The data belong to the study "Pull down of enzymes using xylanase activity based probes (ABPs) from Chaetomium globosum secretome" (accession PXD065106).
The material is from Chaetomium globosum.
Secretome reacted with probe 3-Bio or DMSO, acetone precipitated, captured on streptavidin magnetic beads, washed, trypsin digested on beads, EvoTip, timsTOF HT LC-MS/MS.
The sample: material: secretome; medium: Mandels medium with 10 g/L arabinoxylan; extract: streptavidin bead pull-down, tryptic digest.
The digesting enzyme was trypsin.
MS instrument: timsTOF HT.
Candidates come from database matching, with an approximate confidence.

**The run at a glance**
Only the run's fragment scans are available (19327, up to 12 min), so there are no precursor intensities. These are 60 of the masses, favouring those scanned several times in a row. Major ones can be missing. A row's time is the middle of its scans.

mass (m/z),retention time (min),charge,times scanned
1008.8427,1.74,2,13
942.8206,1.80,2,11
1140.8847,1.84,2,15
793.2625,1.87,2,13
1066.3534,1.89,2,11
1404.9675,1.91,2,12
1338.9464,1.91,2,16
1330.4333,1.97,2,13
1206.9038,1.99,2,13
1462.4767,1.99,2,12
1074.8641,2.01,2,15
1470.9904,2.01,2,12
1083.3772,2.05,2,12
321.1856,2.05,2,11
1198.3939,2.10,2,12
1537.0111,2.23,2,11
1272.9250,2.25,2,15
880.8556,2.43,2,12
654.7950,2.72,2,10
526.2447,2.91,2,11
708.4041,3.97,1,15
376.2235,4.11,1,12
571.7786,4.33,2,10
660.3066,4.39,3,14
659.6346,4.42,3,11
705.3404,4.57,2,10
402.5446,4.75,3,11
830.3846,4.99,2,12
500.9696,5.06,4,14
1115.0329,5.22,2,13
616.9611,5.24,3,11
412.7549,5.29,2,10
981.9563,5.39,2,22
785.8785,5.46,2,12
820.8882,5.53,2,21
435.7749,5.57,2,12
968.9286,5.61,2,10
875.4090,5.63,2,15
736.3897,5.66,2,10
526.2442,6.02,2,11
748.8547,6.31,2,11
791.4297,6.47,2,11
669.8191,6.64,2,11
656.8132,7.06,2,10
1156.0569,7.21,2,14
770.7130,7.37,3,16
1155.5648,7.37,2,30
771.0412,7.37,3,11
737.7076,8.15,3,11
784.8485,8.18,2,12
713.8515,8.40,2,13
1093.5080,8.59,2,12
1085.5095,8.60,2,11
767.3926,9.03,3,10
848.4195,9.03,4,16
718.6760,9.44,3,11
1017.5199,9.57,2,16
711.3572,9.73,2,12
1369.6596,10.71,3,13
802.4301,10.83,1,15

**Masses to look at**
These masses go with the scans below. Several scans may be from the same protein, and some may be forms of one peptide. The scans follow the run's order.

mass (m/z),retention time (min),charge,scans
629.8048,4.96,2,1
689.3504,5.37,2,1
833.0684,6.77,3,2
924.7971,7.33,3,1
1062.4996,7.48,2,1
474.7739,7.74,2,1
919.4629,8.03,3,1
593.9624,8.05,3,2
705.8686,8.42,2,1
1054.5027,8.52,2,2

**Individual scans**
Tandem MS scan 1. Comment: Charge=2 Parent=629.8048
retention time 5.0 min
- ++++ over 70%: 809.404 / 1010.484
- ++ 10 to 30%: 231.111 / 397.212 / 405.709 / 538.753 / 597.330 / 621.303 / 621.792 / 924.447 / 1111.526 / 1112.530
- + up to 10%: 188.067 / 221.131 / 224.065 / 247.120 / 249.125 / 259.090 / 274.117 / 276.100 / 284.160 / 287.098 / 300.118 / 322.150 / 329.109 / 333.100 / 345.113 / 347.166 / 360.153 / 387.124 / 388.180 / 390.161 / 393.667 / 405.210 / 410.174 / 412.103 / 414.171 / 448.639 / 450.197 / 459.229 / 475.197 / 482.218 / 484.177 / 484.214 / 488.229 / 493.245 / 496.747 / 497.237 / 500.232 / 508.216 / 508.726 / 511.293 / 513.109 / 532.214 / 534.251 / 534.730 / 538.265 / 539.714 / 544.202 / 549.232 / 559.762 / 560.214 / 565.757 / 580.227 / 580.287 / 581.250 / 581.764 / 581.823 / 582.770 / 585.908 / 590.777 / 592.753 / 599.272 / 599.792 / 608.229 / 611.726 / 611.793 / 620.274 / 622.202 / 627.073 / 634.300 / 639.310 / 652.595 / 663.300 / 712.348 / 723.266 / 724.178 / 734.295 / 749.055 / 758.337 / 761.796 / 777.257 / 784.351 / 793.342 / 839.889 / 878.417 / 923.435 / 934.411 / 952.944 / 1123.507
Top candidate: FTSNPDSLSYK [secure, 99%]
From: Beta-galactosidase (CHGG_08387, Q2GUG7)
Identified fragments:
* 221.131 = a_2
* 231.111 = b_2-H2O
* 249.125 = b_2
* 300.118 = PDS internal
* 397.212 = y_3
* 405.210 = y_7++
* 450.197 = b_4
* 496.747 = y_9-H2O++
* 497.237 = y_9-NH3++
* 580.287 = y_5-NH3
* 597.330 = y_5
* 663.300 = PDSLSY internal
* 712.348 = y_6
* 809.404 = y_7
* 923.435 = y_8
* 1010.484 = y_9
* 1111.526 = y_10

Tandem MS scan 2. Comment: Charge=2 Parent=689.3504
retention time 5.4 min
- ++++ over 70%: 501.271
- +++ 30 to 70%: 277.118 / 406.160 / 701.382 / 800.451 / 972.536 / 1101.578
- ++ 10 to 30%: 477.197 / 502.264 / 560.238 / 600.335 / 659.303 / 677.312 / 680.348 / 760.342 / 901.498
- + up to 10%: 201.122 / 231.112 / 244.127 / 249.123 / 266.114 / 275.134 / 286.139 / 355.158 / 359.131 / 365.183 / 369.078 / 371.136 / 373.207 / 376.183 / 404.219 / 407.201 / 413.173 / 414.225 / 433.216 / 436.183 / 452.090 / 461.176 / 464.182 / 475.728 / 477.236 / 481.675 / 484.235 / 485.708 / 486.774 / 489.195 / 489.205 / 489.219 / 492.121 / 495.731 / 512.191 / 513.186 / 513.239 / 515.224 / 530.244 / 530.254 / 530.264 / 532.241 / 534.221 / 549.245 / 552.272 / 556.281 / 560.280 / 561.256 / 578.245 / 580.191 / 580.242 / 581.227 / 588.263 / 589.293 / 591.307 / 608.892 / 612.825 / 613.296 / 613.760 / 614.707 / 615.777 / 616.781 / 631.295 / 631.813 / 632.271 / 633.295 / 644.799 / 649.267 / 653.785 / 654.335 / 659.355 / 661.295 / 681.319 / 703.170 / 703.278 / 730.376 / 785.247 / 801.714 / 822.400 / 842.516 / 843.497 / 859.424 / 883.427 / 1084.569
Top candidate: FEEATVTVPAGEK [secure, 99%]
From: Beta-galactosidase (CHGG_08387, Q2GUG7)
Identified fragments:
* 201.122 = TV internal
* 249.123 = a_2
* 277.118 = b_2
* 373.207 = ATVT internal
* 406.160 = b_3
* 477.197 = b_4
* 484.235 = y_5-NH3
* 486.774 = y_10++
* 501.271 = y_5
* 560.238 = b_5-H2O
* 578.245 = b_5
* 600.335 = y_6
* 659.303 = b_6-H2O
* 677.312 = b_6
* 680.348 = p-H2O++
* 701.382 = y_7
* 800.451 = y_8
* 859.424 = b_8-H2O
* 901.498 = y_9
* 972.536 = y_10
* 1101.578 = y_11

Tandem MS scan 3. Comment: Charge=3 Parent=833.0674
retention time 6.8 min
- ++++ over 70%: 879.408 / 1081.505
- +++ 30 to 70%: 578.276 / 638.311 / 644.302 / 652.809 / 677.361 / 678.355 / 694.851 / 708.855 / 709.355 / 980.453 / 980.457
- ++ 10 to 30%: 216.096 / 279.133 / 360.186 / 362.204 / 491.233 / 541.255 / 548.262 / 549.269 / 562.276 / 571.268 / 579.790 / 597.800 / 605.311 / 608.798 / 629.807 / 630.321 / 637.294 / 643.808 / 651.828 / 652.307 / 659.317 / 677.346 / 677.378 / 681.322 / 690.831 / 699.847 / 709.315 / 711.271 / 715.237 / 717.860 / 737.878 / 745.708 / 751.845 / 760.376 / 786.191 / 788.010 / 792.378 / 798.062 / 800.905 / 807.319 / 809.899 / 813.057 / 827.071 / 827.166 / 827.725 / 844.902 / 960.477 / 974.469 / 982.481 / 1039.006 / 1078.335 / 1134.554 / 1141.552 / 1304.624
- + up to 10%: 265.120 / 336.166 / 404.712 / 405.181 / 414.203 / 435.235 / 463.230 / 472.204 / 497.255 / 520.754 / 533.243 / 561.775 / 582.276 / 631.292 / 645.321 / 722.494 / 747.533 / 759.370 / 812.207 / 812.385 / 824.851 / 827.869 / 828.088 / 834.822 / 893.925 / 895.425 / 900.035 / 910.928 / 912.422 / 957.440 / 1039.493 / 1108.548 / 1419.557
Top candidate: TNPTHVGQFGTYITTSDVSEGSAK [secure, 99%]
From: Beta-galactosidase (CHGG_08387, Q2GUG7)
Identified fragments:
* 216.096 = b_2
* 336.166 = PTH internal
* 362.204 = y_4
* 414.203 = b_4
* 435.235 = PTHV internal
* 533.243 = b_5-H2O
* 541.255 = y_11++
* 561.775 = b_11-H2O++
* 562.276 = b_11-H2O++ 13C
* 578.276 = y_6
* 597.800 = y_12++
* 652.307 = b_12++
* 677.346 = y_7
* 699.847 = b_13-H2O++
* 708.855 = b_13++
* 709.355 = b_13++ 13C
* 759.370 = b_14++
* 792.378 = y_8
* 800.905 = b_15-H2O++
* 809.899 = b_15++
* 827.071 = p-H2O+++
* 844.902 = b_16-NH3++
* 879.408 = y_9
* 910.928 = b_17++
* 960.477 = b_18++
* 980.453 = y_10
* 982.481 = b_9
* 1039.493 = b_10
* 1081.505 = y_11
* 1141.552 = y_22++

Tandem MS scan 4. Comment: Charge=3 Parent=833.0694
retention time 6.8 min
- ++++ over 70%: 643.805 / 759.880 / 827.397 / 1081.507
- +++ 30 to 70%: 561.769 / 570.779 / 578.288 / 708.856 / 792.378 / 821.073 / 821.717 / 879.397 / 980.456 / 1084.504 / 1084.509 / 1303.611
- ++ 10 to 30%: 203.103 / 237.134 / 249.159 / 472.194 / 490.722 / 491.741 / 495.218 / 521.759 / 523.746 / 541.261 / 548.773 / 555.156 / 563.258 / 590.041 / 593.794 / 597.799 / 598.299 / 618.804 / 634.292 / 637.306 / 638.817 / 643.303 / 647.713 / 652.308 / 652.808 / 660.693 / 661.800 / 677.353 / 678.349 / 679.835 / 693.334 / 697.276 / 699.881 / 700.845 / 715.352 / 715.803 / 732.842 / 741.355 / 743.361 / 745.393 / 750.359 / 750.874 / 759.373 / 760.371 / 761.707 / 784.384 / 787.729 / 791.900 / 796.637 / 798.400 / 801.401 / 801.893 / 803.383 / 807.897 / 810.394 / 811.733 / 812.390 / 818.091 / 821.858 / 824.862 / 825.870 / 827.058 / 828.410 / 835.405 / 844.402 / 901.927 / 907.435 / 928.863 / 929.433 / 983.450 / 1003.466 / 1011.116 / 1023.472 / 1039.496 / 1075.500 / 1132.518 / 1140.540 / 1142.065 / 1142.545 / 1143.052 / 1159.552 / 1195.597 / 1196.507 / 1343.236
The same precursor as scan 3 and at about the same time. Shared peaks include that scan's y_6, y_7, y_8, y_9, y_10, y_11, y_11++ and y_12++.
Top candidate: TNPTHVGQFGTYITTSDVSEGSAK [probable, 90%]
From: Beta-galactosidase (CHGG_08387, Q2GUG7)
Identified fragments:
* 203.103 = TT internal
* 237.134 = HV internal
* 490.722 = y_10++
* 491.741 = b_9++
* 541.261 = y_11++
* 561.769 = b_11-H2O++
* 570.779 = b_11++
* 578.288 = y_6
* 597.799 = y_12++
* 598.299 = y_12++ 13C
* 643.303 = b_12-H2O++
* 643.805 = b_12-NH3++
* 652.308 = b_12++
* 652.808 = b_12++ 13C
* 677.353 = y_7
* 708.856 = b_13++
* 750.359 = b_14-H2O++
* 750.874 = b_14-NH3++
* 759.373 = b_14++
* 792.378 = y_8
* 827.058 = p-H2O+++
* 827.397 = p-NH3+++
* 835.405 = b_8
* 844.402 = b_16-H2O++
* 879.397 = y_9
* 901.927 = b_17-H2O++
* 980.456 = y_10
* 1039.496 = b_10
* 1081.507 = y_11
* 1084.509 = y_21-NH3++
* 1140.540 = b_11
* 1303.611 = b_12

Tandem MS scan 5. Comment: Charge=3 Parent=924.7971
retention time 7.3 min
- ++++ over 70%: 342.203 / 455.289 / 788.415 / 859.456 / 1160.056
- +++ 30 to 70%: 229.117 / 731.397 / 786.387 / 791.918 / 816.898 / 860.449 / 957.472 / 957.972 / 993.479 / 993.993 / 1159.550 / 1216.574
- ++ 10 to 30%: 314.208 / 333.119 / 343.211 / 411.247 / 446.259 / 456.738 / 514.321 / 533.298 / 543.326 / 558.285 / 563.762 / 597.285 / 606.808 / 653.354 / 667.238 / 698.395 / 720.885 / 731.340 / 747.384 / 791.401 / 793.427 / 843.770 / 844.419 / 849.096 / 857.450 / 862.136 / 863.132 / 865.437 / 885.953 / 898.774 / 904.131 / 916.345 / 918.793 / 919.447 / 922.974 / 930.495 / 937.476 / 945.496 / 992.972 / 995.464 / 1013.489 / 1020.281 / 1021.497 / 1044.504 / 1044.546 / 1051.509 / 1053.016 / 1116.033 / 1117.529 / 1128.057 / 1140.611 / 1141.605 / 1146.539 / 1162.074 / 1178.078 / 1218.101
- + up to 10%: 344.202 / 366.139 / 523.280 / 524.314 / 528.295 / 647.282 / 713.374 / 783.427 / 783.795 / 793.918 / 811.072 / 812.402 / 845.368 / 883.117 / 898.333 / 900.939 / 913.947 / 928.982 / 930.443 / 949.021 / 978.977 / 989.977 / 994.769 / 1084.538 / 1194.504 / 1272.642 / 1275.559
Top candidate: DILLSEDPTRPTTAAM[Oxidation]NAAGPTSDLAK [secure, 98%]
From: Beta-galactosidase (CHGG_08387, Q2GUG7)
Identified fragments:
* 229.117 = b_2
* 314.208 = a_3
* 342.203 = b_3
* 446.259 = y_4
* 455.289 = b_4
* 456.738 = y_10-H2O++
* 524.314 = b_5-H2O
* 533.298 = y_5
* 653.354 = b_6-H2O
* 713.374 = y_7-H2O
* 731.397 = y_7
* 747.384 = b_14-NH3++
* 786.387 = b_7
* 788.415 = y_8
* 791.401 = b_15++
* 816.898 = y_17++
* 859.456 = y_9
* 865.437 = b_8-H2O
* 885.953 = y_18-H2O++
* 918.793 = p-H2O+++
* 930.495 = y_10
* 957.472 = b_18++
* 957.972 = b_18++ 13C
* 992.972 = b_19++
* 993.479 = b_19++ 13C
* 993.993 = y_20++
* 1021.497 = b_20++
* 1044.546 = y_11
* 1051.509 = y_21++
* 1116.033 = y_22++
* 1140.611 = b_10
* 1159.550 = y_23++
* 1160.056 = y_23++ 13C
* 1272.642 = y_25++

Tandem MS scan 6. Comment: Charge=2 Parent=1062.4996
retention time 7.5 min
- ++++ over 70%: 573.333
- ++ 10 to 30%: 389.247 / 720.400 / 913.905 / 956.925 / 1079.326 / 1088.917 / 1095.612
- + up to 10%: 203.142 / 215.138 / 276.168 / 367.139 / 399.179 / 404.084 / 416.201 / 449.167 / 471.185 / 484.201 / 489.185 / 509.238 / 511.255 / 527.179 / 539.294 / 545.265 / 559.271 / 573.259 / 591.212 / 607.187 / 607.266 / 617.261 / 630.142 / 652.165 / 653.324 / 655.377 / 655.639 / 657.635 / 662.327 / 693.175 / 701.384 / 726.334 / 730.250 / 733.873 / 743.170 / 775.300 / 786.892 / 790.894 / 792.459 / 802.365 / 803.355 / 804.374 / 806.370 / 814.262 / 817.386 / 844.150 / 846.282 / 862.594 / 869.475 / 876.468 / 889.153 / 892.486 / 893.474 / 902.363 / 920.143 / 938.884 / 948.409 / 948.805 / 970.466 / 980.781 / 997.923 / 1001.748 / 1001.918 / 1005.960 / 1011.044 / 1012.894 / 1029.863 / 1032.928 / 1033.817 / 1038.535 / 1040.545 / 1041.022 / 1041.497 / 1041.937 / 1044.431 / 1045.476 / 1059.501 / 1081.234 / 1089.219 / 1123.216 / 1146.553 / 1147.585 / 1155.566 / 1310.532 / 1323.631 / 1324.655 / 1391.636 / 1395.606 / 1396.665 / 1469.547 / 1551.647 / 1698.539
Top candidate: IVSTDNGDPADM[Oxidation]TAFPSLTR [probable, 90%]
From: Beta-galactosidase (CHGG_08387, Q2GUG7)
Identified fragments:
* 276.168 = y_2
* 389.247 = y_3
* 573.333 = y_5
* 720.400 = y_6
* 802.365 = b_8
* 892.486 = y_8
* 970.466 = b_10
* 1005.960 = y_19++
* 1551.647 = b_15

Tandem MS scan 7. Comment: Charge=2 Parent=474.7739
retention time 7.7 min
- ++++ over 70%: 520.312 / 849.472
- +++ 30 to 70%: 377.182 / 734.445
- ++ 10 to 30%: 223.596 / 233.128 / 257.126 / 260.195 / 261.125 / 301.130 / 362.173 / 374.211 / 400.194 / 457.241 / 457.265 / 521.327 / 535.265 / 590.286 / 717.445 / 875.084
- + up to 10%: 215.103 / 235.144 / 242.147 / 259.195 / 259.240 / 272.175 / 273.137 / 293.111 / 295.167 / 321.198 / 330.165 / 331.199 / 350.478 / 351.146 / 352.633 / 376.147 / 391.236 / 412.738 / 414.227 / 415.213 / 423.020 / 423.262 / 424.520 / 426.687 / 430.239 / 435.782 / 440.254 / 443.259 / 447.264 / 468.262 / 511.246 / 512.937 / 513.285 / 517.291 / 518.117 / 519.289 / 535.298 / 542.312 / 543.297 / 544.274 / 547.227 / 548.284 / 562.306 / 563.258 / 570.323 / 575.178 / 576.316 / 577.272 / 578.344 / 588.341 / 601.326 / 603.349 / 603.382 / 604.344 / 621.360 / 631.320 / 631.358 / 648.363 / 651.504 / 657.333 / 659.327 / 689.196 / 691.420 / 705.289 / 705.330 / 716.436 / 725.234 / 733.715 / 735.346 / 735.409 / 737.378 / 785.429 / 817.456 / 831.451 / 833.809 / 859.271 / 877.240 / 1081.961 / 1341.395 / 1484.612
Top candidate: VDLTPYLK [secure, 99%]
From: Beta-galactosidase (CHGG_08387, Q2GUG7)
Identified fragments:
* 215.103 = b_2
* 260.195 = y_2
* 330.165 = DLT internal
* 362.173 = TPY internal
* 374.211 = PYL internal
* 423.262 = y_3
* 520.312 = y_4
* 603.349 = y_5-H2O
* 621.360 = y_5
* 716.436 = y_6-H2O
* 734.445 = y_6
* 849.472 = y_7

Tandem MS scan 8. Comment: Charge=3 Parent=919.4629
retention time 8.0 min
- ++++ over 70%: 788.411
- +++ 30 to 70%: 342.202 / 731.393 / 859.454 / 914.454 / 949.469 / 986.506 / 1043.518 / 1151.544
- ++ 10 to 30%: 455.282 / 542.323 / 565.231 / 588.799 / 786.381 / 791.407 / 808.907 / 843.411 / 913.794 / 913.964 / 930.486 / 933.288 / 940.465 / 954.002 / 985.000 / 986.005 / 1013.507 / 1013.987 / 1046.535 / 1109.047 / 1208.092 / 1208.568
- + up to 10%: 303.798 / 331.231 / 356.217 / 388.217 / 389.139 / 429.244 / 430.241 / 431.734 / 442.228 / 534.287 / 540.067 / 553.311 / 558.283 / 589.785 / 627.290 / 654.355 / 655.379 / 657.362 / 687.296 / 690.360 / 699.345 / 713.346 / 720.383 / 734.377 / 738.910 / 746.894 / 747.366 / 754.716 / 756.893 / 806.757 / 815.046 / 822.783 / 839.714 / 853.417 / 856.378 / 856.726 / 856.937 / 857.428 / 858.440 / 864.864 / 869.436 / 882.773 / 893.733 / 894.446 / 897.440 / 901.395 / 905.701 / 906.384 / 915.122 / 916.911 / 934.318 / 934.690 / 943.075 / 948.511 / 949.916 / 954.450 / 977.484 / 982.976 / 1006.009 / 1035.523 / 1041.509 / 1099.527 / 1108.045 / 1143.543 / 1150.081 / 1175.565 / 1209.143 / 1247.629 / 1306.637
Against scan 5, this peptide measures about 16.00 Da lighter. The peaks in common include scan 5's b_3, b_4, b_7, b_15++, y_7, y_8, y_9 and y_10. Moved by the same mass, divided by the ion's charge: that scan's b_18++ to 949.469, b_20++ to 1013.507, y_17++ to 808.907, y_20++ to 986.005, y_21++ to 1043.518.
Top candidate: DILLSEDPTRPTTAAMNAAGPTSDLAK [secure, 99%]
From: Beta-galactosidase (CHGG_08387, Q2GUG7)
Identified fragments:
* 331.231 = y_3
* 342.202 = b_3
* 442.228 = PTTAA internal
* 455.282 = b_4
* 542.323 = b_5
* 553.311 = PTRPT internal
* 654.355 = PTRPTT internal
* 720.383 = b_13++
* 731.393 = y_7
* 746.894 = b_14-H2O++
* 747.366 = b_14-NH3++
* 786.381 = b_7
* 788.411 = y_8
* 791.407 = b_15++
* 808.907 = y_17++
* 856.937 = b_16++
* 859.454 = y_9
* 913.794 = p-NH3+++
* 913.964 = b_17++
* 930.486 = y_10
* 940.465 = b_18-H2O++
* 949.469 = b_18++
* 977.484 = y_20-NH3++
* 985.000 = b_19++
* 986.005 = y_20++
* 986.506 = y_20++ 13C
* 1013.507 = b_20++
* 1043.518 = y_21++
* 1099.527 = y_22-NH3++
* 1108.045 = y_22++
* 1151.544 = y_23++
* 1175.565 = y_12
* 1208.092 = y_24++

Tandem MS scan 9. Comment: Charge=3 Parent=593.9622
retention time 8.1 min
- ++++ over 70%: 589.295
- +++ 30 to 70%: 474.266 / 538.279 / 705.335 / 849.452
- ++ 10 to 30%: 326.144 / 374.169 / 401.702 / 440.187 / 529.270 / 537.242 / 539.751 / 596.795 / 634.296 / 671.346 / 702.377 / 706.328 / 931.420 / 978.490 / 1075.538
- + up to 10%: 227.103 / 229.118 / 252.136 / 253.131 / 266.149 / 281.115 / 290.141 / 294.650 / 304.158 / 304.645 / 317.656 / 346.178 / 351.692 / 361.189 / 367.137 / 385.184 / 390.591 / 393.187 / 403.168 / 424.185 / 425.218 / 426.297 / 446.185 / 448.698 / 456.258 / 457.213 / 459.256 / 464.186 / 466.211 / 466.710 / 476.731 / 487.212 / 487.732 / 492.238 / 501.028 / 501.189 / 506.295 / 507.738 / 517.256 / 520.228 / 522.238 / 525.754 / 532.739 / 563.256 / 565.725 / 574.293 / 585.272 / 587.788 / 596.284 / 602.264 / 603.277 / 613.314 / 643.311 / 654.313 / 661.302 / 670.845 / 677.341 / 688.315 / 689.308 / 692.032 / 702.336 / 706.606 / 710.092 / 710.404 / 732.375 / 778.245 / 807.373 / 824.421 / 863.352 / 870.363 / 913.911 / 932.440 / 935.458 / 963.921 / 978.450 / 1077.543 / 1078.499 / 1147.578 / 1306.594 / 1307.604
Top candidate: TSHNPPAPEFLDLADR [secure, 99%]
From: Beta-galactosidase (CHGG_08387, Q2GUG7)
Identified fragments:
* 227.103 = PE internal
* 229.118 = LD internal
* 266.149 = PPA internal
* 290.141 = y_2
* 317.656 = b_6++
* 326.144 = b_3
* 351.692 = y_6++
* 361.189 = y_3
* 374.169 = PEF internal
* 393.187 = b_8-NH3++
* 401.702 = b_8++
* 440.187 = b_4
* 456.258 = y_4-H2O
* 457.213 = b_9-H2O++
* 466.211 = b_9++
* 474.266 = y_4
* 529.270 = y_9-H2O++
* 537.242 = b_5
* 538.279 = y_9++
* 539.751 = b_10++
* 587.788 = b_11-NH3++
* 589.295 = y_5
* 596.284 = b_11++
* 613.314 = y_11-H2O++
* 634.296 = b_6
* 670.845 = y_12++
* 671.346 = y_12++ 13C
* 688.315 = b_7-NH3
* 702.377 = y_6
* 705.335 = b_7
* 849.452 = y_7
* 931.420 = b_9
* 978.490 = y_8
* 1075.538 = y_9
* 1078.499 = b_10
* 1306.594 = b_12
* 1307.604 = b_12 13C

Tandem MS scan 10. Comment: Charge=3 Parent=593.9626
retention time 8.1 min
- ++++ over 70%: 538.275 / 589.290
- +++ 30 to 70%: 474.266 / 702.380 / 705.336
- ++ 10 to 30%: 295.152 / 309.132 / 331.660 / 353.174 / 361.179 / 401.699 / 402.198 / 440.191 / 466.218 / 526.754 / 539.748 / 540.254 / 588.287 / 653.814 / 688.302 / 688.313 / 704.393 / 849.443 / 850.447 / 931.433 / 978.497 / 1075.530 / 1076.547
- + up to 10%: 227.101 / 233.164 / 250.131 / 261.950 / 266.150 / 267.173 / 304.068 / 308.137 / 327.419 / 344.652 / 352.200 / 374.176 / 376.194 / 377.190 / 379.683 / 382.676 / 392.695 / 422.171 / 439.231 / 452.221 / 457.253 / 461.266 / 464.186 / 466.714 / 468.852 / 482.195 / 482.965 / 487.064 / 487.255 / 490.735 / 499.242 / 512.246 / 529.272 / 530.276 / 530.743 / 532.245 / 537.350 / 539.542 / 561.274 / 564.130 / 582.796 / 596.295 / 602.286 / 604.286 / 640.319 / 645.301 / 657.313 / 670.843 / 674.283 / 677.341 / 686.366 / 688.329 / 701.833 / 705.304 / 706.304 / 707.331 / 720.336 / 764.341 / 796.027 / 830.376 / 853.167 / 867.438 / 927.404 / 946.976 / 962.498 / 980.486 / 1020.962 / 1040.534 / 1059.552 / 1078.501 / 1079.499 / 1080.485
Same precursor as scan 9 and at about the same time. Shared peaks include scan 9's y_4, y_5, y_6, y_7, y_8, y_9, y_9++ and y_12++.
Top candidate: TSHNPPAPEFLDLADR [secure, 99%]
From: Beta-galactosidase (CHGG_08387, Q2GUG7)
Identified fragments:
* 227.101 = PE internal
* 266.150 = PPA internal
* 295.152 = y_5++
* 308.137 = b_3-H2O
* 309.132 = b_6-NH3++
* 344.652 = b_7-NH3++
* 353.174 = b_7++
* 361.179 = y_3
* 392.695 = b_8-H2O++
* 401.699 = b_8++
* 402.198 = b_8++ 13C
* 422.171 = b_4-H2O
* 440.191 = b_4
* 466.218 = b_9++
* 474.266 = y_4
* 487.255 = PEFL internal
* 529.272 = y_9-H2O++
* 530.743 = b_10-H2O++
* 538.275 = y_9++
* 539.748 = b_10++
* 588.287 = p-NH3+++
* 589.290 = y_5
* 596.295 = b_11++
* 602.286 = PEFLD internal
* 645.301 = b_12-NH3++
* 653.814 = b_12++
* 670.843 = y_12++
* 677.341 = a_7
* 688.302 = b_7-NH3
* 701.833 = b_13-NH3++
* 702.380 = y_6
* 705.336 = b_7
* 849.443 = y_7
* 931.433 = b_9
* 978.497 = y_8
* 1075.530 = y_9
* 1078.501 = b_10

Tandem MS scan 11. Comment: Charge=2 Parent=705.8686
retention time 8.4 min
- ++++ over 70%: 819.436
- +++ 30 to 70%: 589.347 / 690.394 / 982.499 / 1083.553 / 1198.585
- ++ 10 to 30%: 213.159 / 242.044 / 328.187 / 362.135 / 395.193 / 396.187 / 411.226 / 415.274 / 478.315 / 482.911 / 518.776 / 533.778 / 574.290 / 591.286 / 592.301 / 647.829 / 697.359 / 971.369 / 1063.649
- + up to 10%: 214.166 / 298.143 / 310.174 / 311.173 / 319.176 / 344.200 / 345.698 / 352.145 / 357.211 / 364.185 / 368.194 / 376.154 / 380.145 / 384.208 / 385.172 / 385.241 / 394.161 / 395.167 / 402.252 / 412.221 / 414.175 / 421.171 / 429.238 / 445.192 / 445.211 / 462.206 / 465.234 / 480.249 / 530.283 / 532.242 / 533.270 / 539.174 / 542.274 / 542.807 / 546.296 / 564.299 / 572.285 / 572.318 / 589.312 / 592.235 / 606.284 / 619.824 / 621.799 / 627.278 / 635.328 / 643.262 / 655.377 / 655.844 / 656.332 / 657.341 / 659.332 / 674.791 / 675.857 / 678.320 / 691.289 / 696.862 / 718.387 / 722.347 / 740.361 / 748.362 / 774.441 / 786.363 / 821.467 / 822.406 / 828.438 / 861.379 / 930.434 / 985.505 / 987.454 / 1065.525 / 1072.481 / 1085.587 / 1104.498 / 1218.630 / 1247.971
Top candidate: VIDTYETPFGIR [secure, 99%]
From: Beta-galactosidase (CHGG_08387, Q2GUG7)
Identified fragments:
* 213.159 = b_2
* 310.174 = b_3-H2O
* 328.187 = b_3
* 345.698 = y_6++
* 362.135 = DTY-H2O internal
* 380.145 = DTY internal
* 394.161 = TYE internal
* 411.226 = b_4-H2O
* 429.238 = b_4
* 533.270 = y_9-H2O++
* 542.274 = y_9++
* 572.318 = y_5-NH3
* 574.290 = b_5-H2O
* 589.347 = y_5
* 591.286 = y_10-NH3++
* 592.301 = b_5
* 647.829 = y_11-NH3++
* 656.332 = y_11++
* 690.394 = y_6
* 696.862 = p-H2O++
* 697.359 = p-NH3++
* 819.436 = y_7
* 982.499 = y_8
* 1065.525 = y_9-H2O
* 1083.553 = y_9
* 1198.585 = y_10

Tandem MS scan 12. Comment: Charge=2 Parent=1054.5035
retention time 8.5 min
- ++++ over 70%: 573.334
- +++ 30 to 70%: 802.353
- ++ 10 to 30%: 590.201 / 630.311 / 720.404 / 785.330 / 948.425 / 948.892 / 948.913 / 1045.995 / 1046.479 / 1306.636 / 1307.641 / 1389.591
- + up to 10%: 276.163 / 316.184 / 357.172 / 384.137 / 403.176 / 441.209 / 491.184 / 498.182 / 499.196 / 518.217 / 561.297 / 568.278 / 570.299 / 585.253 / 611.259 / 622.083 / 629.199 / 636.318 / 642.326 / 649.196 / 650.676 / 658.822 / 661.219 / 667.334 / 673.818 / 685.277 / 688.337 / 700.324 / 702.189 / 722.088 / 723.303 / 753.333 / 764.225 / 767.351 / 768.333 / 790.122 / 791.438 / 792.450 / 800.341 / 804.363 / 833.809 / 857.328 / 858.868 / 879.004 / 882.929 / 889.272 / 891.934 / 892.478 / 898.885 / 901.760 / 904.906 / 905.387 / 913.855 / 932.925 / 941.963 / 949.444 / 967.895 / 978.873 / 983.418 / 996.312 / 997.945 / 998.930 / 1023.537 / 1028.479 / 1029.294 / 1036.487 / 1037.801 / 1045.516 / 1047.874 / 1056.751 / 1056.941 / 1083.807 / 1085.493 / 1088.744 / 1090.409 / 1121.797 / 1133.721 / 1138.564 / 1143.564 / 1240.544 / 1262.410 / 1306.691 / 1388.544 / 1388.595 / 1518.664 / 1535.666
Compared with scan 6, this peptide measures about 15.99 Da lighter. Shared peaks include scan 6's b_8, y_2, y_5, y_6 and y_8. Moved by the same mass, divided by the ion's charge: that scan's b_15 to 1535.666, y_19++ to 997.945.
Top candidate: IVSTDNGDPADMTAFPSLTR [secure, 99%]
From: Beta-galactosidase (CHGG_08387, Q2GUG7)
Identified fragments:
* 276.163 = y_2
* 573.334 = y_5
* 630.311 = b_6
* 720.404 = y_6
* 785.330 = b_8-NH3
* 791.438 = y_7
* 802.353 = b_8
* 892.478 = y_8
* 904.906 = y_17++
* 948.425 = y_18++
* 997.945 = y_19++
* 1023.537 = y_9
* 1045.516 = p-H2O++
* 1045.995 = p-NH3++
* 1085.493 = b_11
* 1138.564 = y_10
* 1306.636 = y_12
* 1307.641 = y_12 13C
* 1388.595 = b_14
* 1518.664 = b_15-NH3
* 1535.666 = b_15

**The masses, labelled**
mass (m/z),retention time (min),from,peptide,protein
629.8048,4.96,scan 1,FTSNPDSLSYK,Beta-galactosidase (Q2GUG7)
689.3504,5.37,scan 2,FEEATVTVPAGEK,Beta-galactosidase (Q2GUG7)
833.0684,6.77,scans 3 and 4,TNPTHVGQFGTYITTSDVSEGSAK,Beta-galactosidase (Q2GUG7)
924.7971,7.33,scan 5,DILLSEDPTRPTTAAM[Oxidation]NAAGPTSDLAK,Beta-galactosidase (Q2GUG7)
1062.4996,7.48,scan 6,IVSTDNGDPADM[Oxidation]TAFPSLTR,Beta-galactosidase (Q2GUG7)
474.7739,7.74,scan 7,VDLTPYLK,Beta-galactosidase (Q2GUG7)
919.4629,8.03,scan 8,DILLSEDPTRPTTAAMNAAGPTSDLAK,Beta-galactosidase (Q2GUG7)
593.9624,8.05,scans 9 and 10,TSHNPPAPEFLDLADR,Beta-galactosidase (Q2GUG7)
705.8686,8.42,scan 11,VIDTYETPFGIR,Beta-galactosidase (Q2GUG7)
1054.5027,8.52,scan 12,IVSTDNGDPADMTAFPSLTR,Beta-galactosidase (Q2GUG7)

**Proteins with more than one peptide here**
- Scans 1, 2, 3, 4, 5, 6, 7, 8, 9, 10, 11 and 12: 8 peptides of Beta-galactosidase (CHGG_08387, Q2GUG7). These scans cover residues 34-44, 169-176, 211-234, 274-286, 324-335, 392-407, 480-506 and 794-813 of its 853 residues.